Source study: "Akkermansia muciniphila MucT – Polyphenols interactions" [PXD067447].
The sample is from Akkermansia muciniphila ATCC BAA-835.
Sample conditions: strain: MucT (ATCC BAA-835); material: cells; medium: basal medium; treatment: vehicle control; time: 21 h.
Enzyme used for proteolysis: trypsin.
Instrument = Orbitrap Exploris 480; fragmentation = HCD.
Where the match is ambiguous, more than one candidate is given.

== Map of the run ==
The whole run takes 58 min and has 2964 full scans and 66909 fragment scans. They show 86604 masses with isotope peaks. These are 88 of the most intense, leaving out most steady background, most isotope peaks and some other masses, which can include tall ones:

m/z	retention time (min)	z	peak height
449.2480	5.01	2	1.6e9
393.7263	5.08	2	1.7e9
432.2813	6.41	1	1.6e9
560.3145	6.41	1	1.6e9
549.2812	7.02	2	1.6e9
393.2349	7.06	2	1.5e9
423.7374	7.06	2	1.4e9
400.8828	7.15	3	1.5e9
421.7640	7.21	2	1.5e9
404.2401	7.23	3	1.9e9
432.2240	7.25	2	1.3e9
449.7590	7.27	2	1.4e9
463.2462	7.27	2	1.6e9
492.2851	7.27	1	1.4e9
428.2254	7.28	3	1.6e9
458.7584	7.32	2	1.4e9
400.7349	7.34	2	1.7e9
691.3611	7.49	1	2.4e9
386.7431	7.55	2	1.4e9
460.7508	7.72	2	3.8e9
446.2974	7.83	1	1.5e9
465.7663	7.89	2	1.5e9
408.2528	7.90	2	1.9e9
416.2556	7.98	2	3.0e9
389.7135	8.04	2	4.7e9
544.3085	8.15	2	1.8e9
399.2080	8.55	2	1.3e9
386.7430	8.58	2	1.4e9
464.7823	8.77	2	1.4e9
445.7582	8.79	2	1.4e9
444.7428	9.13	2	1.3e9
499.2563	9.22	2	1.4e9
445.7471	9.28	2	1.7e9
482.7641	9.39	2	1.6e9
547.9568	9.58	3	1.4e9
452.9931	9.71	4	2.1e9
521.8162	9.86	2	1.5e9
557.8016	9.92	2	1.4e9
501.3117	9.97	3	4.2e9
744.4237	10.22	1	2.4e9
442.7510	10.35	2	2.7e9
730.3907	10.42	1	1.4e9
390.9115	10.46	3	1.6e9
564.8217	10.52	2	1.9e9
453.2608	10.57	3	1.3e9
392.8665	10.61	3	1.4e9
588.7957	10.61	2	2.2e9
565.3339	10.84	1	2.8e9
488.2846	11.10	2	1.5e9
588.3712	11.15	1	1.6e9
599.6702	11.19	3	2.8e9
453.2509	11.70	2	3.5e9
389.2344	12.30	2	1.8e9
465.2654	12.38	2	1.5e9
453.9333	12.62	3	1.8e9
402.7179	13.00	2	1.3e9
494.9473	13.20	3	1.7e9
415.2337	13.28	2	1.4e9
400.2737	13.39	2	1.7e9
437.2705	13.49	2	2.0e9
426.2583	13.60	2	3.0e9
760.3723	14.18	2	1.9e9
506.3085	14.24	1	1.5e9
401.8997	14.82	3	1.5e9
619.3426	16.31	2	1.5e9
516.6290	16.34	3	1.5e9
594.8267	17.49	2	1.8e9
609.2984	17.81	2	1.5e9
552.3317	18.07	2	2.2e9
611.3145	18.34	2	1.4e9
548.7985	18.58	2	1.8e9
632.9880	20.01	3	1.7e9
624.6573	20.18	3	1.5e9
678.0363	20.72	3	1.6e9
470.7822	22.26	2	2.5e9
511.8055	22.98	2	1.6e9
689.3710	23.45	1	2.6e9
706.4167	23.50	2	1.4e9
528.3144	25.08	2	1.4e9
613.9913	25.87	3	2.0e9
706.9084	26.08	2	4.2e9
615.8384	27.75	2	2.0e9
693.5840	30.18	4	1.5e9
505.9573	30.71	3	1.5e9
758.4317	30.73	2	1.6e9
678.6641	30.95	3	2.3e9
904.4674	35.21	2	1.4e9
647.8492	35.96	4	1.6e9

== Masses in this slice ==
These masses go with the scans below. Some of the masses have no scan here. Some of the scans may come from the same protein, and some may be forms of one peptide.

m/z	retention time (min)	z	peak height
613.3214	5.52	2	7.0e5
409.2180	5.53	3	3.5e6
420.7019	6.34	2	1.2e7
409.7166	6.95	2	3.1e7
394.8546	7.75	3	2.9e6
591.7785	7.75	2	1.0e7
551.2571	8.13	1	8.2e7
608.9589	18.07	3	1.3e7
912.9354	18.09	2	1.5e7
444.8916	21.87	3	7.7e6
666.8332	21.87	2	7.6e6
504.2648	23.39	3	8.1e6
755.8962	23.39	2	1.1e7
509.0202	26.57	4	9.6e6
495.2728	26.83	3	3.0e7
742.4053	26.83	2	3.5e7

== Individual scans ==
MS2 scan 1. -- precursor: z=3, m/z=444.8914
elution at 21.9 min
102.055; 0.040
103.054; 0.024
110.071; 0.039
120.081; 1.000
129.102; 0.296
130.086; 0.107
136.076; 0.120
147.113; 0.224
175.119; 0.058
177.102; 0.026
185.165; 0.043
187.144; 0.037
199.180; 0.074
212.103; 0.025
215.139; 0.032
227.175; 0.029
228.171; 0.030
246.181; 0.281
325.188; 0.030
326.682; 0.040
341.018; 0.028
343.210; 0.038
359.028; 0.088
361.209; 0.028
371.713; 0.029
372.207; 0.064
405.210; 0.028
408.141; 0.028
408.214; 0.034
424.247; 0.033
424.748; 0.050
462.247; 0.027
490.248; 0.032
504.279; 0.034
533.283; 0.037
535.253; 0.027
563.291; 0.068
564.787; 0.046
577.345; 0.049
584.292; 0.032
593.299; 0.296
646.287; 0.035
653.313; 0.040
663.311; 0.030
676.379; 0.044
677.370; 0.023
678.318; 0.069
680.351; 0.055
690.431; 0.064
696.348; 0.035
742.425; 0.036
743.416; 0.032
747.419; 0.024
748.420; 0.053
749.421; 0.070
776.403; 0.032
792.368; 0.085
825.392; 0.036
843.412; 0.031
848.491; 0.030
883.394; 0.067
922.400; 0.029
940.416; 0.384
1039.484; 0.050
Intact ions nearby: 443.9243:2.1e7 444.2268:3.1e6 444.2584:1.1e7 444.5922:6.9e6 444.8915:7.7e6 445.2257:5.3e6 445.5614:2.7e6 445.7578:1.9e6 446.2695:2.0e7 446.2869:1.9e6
Fragment matches: y1 +K (147.113), y2 +V (246.181), y3 +D (361.209), y4 +E (490.248), y5 +Y (653.313), y9++ (564.787), y10++ +G (593.299), b4 (462.247), b6 +FA (680.351), b7 +Y (843.412), y1-H2O (129.102), y1-NH3 (130.086), y2-H2O (228.171), y10-H2O++ (584.292), a2 (177.102), int YED (408.141), imm. E (102.055), imm. F (120.081), imm. Y (136.076)
Peptide candidates:
#1 FGTRFAYEDVK	almost certain
From: Thioredoxin reductase (Amuc_1269, B2URK9)

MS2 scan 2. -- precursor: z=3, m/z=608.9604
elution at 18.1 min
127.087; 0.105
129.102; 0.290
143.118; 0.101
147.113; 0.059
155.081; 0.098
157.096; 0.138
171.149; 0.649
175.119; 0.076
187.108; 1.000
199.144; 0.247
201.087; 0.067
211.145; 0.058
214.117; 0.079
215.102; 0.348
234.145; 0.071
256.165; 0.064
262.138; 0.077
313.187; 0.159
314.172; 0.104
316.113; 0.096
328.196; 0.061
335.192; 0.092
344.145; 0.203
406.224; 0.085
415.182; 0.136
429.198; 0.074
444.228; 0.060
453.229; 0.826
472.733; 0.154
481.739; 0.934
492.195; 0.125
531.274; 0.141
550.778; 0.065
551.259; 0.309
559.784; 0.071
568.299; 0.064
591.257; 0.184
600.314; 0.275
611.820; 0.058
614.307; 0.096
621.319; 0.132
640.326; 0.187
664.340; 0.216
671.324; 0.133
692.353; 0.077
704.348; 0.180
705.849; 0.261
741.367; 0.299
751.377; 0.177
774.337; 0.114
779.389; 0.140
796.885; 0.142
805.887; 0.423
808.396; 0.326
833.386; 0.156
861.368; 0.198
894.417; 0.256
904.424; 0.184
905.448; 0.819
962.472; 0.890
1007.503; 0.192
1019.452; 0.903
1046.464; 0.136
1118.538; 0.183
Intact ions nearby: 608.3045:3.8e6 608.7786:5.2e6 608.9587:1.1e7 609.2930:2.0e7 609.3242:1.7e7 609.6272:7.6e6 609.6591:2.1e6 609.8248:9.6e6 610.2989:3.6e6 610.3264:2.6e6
Fragment matches: y1 +K (147.113), y2 +S (234.145), y3 +T (335.192), y4 +A (406.224), y6 +SQ (621.319), y7 +A (692.353), y8 +S (779.389), y9 +D (894.417), y10 +I (1007.503), y11++ +K (568.299), y12++ +S (611.820), y13++ +G (640.326), y14++ +M (705.849), y15++ +A (741.367), y16++ +E (805.887), b2 +DV (215.102), b3 +E (344.145), b4 +A (415.182), y1-H2O (129.102), y11-NH3++ (559.784), y16-H2O++ (796.885), a2 (187.108)
Peptide candidates:
#1 DVEAMGSKIDSASQATSK	almost certain
From: Entericidin EcnAB (Amuc_0579, B2UPD9)
Probable second peptide in the scan: VVDAEIVDDDK (2+), giving b2 (199.144), y2 (262.138), b3 (314.172), y4 (492.195), y5 (591.257), y6 (704.348), y7 (833.386), y8 (904.424), y9 (1019.452)

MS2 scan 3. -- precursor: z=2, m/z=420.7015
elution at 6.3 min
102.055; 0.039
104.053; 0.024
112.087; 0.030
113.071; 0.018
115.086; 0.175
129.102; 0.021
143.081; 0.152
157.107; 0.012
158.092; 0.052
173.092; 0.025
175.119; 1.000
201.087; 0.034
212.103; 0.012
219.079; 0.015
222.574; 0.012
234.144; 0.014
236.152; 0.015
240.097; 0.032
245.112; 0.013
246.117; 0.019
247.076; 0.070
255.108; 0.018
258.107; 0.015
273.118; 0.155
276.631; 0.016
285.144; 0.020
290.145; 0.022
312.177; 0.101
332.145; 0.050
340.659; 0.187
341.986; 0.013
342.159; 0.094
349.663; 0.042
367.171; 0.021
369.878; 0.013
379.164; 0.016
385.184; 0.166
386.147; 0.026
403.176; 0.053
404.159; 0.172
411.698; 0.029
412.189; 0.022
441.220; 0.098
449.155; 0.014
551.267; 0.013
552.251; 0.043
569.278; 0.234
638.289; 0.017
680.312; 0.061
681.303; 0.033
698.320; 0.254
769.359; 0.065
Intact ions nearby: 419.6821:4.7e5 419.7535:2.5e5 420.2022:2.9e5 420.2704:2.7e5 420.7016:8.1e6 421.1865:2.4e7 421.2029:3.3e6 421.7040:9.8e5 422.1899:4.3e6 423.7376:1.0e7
Fragment matches: y1 +R (175.119), y2 +H (312.177), y3 +E (441.220), y4 +Q (569.278), y4++ (285.144), y5 +E (698.320), y5++ (349.663), y6 +A (769.359), y6++ (385.184), b2 +AA (143.081), y1-H2O (157.107), y1-NH3 (158.092), y4-H2O (551.267), y4-NH3 (552.251), y4-NH3++ (276.631), y5-H2O (680.312), y5-H2O++ (340.659), a2 (115.086), precursor-H2O++ (411.698), precursor-NH3++ (412.189), int AE-CO (173.092), int AE (201.087), int EQ-H2O (240.097), int EQ (258.107), imm. E (102.055), imm. R-NH3 (112.087)
Peptide candidates:
#1 AAEQEHR	almost certain
From: Uncharacterized protein (Amuc_1985, B2UNT0)

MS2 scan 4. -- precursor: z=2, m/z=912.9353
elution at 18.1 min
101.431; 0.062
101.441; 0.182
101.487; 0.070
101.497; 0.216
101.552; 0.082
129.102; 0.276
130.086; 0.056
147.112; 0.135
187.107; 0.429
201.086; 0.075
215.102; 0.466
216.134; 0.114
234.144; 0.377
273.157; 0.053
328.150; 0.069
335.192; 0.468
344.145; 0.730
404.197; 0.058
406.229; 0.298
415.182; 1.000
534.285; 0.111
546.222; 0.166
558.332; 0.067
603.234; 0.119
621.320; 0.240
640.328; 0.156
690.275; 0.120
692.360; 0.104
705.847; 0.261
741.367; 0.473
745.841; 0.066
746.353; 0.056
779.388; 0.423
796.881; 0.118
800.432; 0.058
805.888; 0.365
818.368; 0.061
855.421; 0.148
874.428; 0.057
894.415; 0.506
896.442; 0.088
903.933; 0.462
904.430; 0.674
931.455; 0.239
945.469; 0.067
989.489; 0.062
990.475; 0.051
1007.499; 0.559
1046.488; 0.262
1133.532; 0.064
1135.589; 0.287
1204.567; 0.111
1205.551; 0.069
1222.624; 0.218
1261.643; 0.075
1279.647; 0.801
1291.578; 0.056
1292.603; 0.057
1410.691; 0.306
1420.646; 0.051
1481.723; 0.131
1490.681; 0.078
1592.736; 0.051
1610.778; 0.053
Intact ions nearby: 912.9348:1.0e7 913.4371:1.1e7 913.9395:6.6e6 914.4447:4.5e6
The same neutral mass as scan 2, in a different charge state and at about the same time. The peaks in common include scan 2's y7, y8, y9, y10, y13++, y14++, y15++ and y16++.
Fragment matches: y1 +K (147.112), y2 +S (234.144), y3 +T (335.192), y4 +A (406.229), y5 +Q (534.285), y6 +S (621.320), y7 +A (692.360), y8 +S (779.388), y9 +D (894.415), y10 +I (1007.499), y11 +K (1135.589), y12 +S (1222.624), y13 +G (1279.647), y13++ (640.328), y14 +M (1410.691), y14++ (705.847), y15 +A (1481.723), y15++ (741.367), y16 +E (1610.778), y16++ (805.888), y17++ +V (855.421), b2 +DV (215.102), b3 +E (344.145), b4 +A (415.182), b5 +M (546.222), b7 +GS (690.275), b8 +K (818.368), b9 +I (931.455), b10 +D (1046.488), b13 +SAS (1291.578), b15 +QA (1490.681), b15++ (745.841), y1-H2O (129.102), y1-NH3 (130.086), y2-H2O (216.134), y10-H2O (989.489), y10-NH3 (990.475), y13-H2O (1261.643), y16-H2O++ (796.881), a2 (187.107), precursor-H2O++ (903.933), precursor-NH3++ (904.430), int EA (201.086), int GSK (273.157), int MGSK (404.197)
Peptide candidates:
#1 DVEAMGSKIDSASQATSK	almost certain
From: Entericidin EcnAB (Amuc_0579, B2UPD9)

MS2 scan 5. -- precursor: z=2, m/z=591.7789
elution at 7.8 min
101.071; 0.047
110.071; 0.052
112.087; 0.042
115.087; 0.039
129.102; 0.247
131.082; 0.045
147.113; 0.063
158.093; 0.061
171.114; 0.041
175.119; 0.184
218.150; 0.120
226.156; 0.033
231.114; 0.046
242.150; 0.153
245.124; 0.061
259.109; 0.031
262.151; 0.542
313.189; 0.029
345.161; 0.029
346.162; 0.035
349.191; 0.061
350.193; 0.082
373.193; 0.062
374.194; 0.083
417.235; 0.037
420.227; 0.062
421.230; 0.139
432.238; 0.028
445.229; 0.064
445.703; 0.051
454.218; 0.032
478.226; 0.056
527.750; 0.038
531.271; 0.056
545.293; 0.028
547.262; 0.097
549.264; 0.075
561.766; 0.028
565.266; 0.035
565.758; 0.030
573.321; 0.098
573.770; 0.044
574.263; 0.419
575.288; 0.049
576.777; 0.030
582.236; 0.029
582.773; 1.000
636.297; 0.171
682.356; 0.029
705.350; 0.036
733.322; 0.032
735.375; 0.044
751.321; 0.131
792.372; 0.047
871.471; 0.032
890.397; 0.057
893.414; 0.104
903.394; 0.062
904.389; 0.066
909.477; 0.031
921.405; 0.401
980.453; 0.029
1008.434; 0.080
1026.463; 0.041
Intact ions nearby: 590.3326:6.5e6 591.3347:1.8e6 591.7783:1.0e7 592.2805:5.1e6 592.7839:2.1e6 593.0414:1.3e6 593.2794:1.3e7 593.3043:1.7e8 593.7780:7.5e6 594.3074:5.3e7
Fragment matches: y1 +R (175.119), y2 +S (262.151), y4 +SE (478.226), y5 +A (549.264), y6 +S (636.297), y7 +D (751.321), y8++ +R (454.218), y9++ +F (527.750), b3 +QFR (432.238), b4 +D (547.262), b7 +SAS (792.372), b8 +E (921.405), b9 +S (1008.434), y1-NH3 (158.093), y2-NH3 (245.124), y8-NH3 (890.397), y8-NH3++ (445.703), b2-NH3 (259.109), b8-H2O (903.394), b8-NH3 (904.389), a1 (101.071), a8 (893.414), precursor-H2O++ (582.773), imm. R-NH3 (112.087)
Peptide candidates:
#1 QFRDSASESR	almost certain
From: Uncharacterized protein (Amuc_1985, B2UNT0)

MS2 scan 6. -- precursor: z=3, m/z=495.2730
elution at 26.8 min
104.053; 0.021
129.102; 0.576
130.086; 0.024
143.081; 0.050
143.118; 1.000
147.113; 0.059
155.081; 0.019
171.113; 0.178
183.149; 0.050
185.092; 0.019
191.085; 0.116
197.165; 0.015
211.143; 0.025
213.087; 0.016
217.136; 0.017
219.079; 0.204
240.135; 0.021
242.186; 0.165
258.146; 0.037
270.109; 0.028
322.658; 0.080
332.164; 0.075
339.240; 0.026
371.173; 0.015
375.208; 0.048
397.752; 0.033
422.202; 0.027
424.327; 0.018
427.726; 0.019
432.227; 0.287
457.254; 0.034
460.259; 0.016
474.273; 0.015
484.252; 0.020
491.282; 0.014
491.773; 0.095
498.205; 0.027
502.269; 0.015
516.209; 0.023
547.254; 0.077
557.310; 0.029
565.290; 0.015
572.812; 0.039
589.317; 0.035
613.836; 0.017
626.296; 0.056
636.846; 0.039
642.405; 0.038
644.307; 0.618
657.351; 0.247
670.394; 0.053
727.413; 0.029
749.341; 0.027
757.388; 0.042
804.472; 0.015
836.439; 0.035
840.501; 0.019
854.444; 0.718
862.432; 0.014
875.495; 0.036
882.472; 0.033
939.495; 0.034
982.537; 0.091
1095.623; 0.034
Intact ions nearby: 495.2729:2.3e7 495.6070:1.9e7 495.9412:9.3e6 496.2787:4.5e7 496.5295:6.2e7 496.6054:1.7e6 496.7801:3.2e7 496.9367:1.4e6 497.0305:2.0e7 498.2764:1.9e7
Fragment matches: y1 +K (147.113), y3 +PM (375.208), y4 +G (432.227), y5 +D (547.254), y6 +P (644.307), y6++ (322.658), y7 +I (757.388), y8 +P (854.444), y8++ (427.726), y9 +K (982.537), y9++ (491.773), y10 +L (1095.623), y11++ +M (613.836), y12++ +S (657.351), b2 +GI (171.113), b3 +S (258.146), b5 +ML (502.269), b7 +KP (727.413), b8 +I (840.501), y1-H2O (129.102), y1-NH3 (130.086), y6-H2O (626.296), y8-H2O (836.439), b3-H2O (240.135), b4-H2O (371.173), a2 (143.118), a5 (474.273), int GP (155.081), int PI-CO (183.149), int PD-CO (185.092), int SM-CO (191.085), int PI (211.143), int PD (213.087), int SM (219.079), int LK (242.186), int PDG (270.109), int ISM (332.164), int LKP (339.240), int SMLK (460.259), int PDGPM (498.205), imm. M (104.053)
Peptide candidates:
#1 GISMLKPIPDGPMK	almost certain
From: Uncharacterized protein (Amuc_1985, B2UNT0)

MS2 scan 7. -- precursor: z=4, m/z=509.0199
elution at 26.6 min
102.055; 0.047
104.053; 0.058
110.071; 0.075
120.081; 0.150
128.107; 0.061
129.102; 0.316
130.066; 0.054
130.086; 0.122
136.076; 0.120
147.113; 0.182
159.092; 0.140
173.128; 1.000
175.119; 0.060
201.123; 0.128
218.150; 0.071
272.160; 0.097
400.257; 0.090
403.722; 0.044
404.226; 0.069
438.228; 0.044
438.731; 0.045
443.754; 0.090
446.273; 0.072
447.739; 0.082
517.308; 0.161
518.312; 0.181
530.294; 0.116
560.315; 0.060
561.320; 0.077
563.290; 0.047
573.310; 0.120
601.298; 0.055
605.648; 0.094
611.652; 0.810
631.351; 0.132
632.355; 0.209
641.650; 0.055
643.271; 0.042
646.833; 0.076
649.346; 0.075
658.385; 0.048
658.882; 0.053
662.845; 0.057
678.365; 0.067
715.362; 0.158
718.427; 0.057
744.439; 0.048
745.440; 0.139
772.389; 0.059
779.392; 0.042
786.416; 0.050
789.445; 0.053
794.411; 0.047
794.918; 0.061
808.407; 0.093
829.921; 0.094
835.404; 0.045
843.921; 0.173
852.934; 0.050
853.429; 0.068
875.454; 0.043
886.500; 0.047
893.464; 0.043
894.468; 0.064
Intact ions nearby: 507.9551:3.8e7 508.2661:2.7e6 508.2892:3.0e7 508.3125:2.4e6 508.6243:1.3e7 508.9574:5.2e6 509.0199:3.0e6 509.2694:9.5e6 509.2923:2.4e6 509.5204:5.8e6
Fragment matches: y1 +K (147.113), y2 +A (218.150), y3 +W (404.226), y13+++ (530.294), y14+++ +E (573.310), y15+++ +D (611.652), y16+++ +I (649.346), b2 +SI (201.123), y1-H2O (129.102), y1-NH3 (130.086), a2 (173.128), imm. E (102.055), imm. H (110.071), imm. Y (136.076), imm. W (159.092)
Peptide candidates:
#1 SIDESRLYASTLRHWAK	highly likely
From: Uncharacterized protein (Amuc_1985, B2UNT0)

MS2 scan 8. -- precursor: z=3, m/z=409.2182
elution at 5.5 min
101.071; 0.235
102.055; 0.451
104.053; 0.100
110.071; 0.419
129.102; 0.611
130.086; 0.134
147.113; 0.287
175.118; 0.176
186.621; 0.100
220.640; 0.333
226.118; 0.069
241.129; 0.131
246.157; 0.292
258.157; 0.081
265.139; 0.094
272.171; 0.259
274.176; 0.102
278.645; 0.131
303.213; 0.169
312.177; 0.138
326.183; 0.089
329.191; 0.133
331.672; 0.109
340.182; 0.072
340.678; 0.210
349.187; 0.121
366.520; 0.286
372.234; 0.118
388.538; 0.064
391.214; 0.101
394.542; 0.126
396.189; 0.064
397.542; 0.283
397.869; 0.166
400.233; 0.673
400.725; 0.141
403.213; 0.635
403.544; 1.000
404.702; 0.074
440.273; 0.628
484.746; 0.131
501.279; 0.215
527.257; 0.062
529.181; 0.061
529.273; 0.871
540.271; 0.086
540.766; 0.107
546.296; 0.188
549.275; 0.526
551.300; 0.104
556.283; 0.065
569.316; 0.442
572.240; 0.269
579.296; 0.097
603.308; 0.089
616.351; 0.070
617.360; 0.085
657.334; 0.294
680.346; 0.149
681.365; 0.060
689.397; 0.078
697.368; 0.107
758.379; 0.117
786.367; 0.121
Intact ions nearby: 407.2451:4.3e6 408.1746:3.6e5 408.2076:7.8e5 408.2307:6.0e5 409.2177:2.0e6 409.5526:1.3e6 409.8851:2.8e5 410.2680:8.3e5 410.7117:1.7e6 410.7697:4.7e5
Fragment matches: y1 +K (147.113), y2 +R (303.213), y3 +H (440.273), y3++ (220.640), y4 +E (569.316), y5 +Q (697.368), y5++ (349.187), y8++ +AAE (484.746), b2 +TR (258.157), b3 +A (329.191), b4 +A (400.233), b5 +E (529.273), b5++ (265.139), b6 +Q (657.334), b7 +E (786.367), b9++ +HR (540.271), y1-H2O (129.102), y1-NH3 (130.086), y4-H2O (551.300), y5-NH3 (680.346), y5-H2O++ (340.182), y5-NH3++ (340.678), y6-H2O++ (404.702), b2-NH3 (241.129), a4 (372.234), a5 (501.279), a7 (758.379), precursor-H2O+++ (403.213), precursor-NH3+++ (403.544), imm. Q (101.071), imm. E (102.055), imm. H (110.071)
Peptide candidates:
#1 TRAAEQEHRK	almost certain
From: Uncharacterized protein (Amuc_1985, B2UNT0)

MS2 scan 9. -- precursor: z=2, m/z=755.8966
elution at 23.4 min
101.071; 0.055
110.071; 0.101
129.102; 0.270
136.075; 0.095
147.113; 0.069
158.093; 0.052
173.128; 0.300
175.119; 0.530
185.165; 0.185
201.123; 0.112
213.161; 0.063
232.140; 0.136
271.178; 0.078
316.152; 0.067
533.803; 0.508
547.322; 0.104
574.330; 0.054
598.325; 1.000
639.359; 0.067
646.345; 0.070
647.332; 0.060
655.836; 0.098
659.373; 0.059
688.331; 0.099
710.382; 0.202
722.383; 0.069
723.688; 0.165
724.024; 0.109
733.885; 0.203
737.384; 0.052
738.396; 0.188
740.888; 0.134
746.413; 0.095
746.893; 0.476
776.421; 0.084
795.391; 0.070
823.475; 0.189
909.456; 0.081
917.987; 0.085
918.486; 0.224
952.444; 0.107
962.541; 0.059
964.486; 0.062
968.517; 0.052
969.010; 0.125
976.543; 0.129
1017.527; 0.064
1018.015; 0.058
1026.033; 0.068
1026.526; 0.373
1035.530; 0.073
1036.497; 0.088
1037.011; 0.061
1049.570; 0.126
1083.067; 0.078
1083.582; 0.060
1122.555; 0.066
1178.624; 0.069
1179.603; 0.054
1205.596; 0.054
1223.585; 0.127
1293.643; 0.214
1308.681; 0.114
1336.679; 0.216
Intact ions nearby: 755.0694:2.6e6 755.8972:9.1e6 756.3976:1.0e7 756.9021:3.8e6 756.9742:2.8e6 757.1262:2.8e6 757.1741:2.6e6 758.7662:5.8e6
Fragment matches: y1 +R (175.119), y5 (547.322), y6 +Y (710.382), y7 +L (823.475), y9++ +SR (533.803), y10++ +E (598.325), y11++ +D (655.836), b2 +SI (201.123), b3 +D (316.152), b6 +ESR (688.331), b8 +LY (964.486), b9 +A (1035.530), b10 +S (1122.555), b11 +T (1223.585), b12 +L (1336.679), y1-NH3 (158.093), y2-NH3 (271.178), y8-NH3 (962.541), y9-NH3 (1049.570), y10-NH3 (1178.624), y11-NH3 (1293.643), y11-NH3++ (647.332), b11-H2O (1205.596), a2 (173.128), a12 (1308.681), precursor-H2O++ (746.893), imm. Y (136.075)
Peptide candidates:
#1 SIDESRLYASTLR	almost certain
From: Uncharacterized protein (Amuc_1985, B2UNT0)

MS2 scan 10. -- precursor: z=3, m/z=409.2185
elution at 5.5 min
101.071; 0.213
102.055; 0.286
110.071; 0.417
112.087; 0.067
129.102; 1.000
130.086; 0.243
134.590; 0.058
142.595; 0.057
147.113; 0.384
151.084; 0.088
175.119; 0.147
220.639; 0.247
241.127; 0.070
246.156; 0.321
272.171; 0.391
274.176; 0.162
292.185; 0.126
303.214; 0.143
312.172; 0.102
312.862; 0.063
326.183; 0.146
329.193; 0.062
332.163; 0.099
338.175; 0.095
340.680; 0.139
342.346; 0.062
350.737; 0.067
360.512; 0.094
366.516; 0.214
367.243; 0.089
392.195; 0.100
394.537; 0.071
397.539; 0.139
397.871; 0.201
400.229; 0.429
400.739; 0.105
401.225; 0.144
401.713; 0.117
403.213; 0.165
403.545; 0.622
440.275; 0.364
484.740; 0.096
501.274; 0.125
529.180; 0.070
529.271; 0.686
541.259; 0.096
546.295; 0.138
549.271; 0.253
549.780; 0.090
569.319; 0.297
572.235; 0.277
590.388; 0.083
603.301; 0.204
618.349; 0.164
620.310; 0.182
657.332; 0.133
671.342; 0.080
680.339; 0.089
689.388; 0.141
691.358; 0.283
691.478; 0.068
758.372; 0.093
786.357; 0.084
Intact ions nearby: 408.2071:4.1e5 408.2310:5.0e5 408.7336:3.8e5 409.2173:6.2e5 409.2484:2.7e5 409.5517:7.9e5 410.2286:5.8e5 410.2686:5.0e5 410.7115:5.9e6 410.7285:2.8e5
Same precursor as scan 8 and at about the same time. Shared peaks include that scan's b5, b6, y1, y2, y3, y3++, y4 and y8++.
Fragment matches: y1 +K (147.113), y2 +R (303.214), y3 +H (440.275), y3++ (220.639), y4 +E (569.319), y8++ (484.740), b3 +TRA (329.193), b4 +A (400.229), b5 +E (529.271), b6 +Q (657.332), y1-H2O (129.102), y1-NH3 (130.086), y5-NH3 (680.339), y5-NH3++ (340.680), b2-NH3 (241.127), b3-NH3 (312.172), a5 (501.274), precursor-H2O+++ (403.213), precursor-NH3+++ (403.545), imm. Q (101.071), imm. E (102.055), imm. H (110.071), imm. R-NH3 (112.087)
Peptide candidates:
#1 TRAAEQEHRK	almost certain
From: Uncharacterized protein (Amuc_1985, B2UNT0)

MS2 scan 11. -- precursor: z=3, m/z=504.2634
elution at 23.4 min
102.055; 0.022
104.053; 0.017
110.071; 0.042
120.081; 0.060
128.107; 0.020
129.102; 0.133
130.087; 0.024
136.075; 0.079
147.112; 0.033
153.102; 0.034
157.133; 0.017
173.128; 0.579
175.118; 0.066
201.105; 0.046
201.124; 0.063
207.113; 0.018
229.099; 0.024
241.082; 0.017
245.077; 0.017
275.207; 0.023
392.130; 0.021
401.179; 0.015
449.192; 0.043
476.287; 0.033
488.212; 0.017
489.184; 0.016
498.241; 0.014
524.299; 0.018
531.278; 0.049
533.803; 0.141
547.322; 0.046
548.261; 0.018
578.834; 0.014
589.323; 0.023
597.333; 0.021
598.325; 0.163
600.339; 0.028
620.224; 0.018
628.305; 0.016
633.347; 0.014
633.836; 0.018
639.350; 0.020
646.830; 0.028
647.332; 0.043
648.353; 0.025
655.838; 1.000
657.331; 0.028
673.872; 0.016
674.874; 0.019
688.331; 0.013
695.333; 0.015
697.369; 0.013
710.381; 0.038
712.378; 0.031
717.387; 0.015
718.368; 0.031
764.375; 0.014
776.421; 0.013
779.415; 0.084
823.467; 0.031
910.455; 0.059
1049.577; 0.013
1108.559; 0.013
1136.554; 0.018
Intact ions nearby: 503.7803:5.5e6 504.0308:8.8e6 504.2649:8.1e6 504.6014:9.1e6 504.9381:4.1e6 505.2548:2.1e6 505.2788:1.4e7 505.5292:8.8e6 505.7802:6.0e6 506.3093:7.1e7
The same neutral mass as scan 9, in a different charge state and at about the same time. Shared peaks include that scan's b6, y1, y5, y6, y7, y9++, y10++ and y11++.
Fragment matches: y1 +R (175.118), y4 +STL (476.287), y5 +A (547.322), y6 +Y (710.381), y7 +L (823.467), y9++ +SR (533.803), y10++ +E (598.325), y11++ +D (655.838), y12++ +I (712.378), b2 +SI (201.124), b6 (688.331), y9-NH3 (1049.577), y10-H2O++ (589.323), y11-H2O++ (646.830), y11-NH3++ (647.332), a2 (173.128), int DE (245.077), int DESR (488.212), imm. E (102.055), imm. Y (136.075)
Peptide candidates:
#1 SIDESRLYASTLR	highly likely
From: Uncharacterized protein (Amuc_1985, B2UNT0)

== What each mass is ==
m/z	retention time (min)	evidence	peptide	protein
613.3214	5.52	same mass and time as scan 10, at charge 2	TRAAEQEHRK	Uncharacterized protein (B2UNT0)
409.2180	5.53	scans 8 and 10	TRAAEQEHRK	Uncharacterized protein (B2UNT0)
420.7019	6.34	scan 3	AAEQEHR	Uncharacterized protein (B2UNT0)
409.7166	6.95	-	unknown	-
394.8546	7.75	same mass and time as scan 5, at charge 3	QFRDSASESR	Uncharacterized protein (B2UNT0)
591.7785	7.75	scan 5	QFRDSASESR	Uncharacterized protein (B2UNT0)
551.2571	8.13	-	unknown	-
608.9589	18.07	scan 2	DVEAMGSKIDSASQATSK	Entericidin EcnAB (B2UPD9)
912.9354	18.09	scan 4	DVEAMGSKIDSASQATSK	Entericidin EcnAB (B2UPD9)
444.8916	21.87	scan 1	FGTRFAYEDVK	Thioredoxin reductase (B2URK9)
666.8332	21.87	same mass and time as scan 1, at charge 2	FGTRFAYEDVK	Thioredoxin reductase (B2URK9)
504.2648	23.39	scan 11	SIDESRLYASTLR	Uncharacterized protein (B2UNT0)
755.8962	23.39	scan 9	SIDESRLYASTLR	Uncharacterized protein (B2UNT0)
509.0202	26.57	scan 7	SIDESRLYASTLRHWAK	Uncharacterized protein (B2UNT0)
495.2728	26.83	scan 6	GISMLKPIPDGPMK	Uncharacterized protein (B2UNT0)
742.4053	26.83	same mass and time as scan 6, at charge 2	GISMLKPIPDGPMK	Uncharacterized protein (B2UNT0)

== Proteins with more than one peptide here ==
- Scans 3, 5, 6, 7, 8, 9, 10 and 11: 6 peptides of Uncharacterized protein (Amuc_1985, B2UNT0). These scans cover residues 591-604, 609-618, 765-781 and 832-841 of its 848 residues.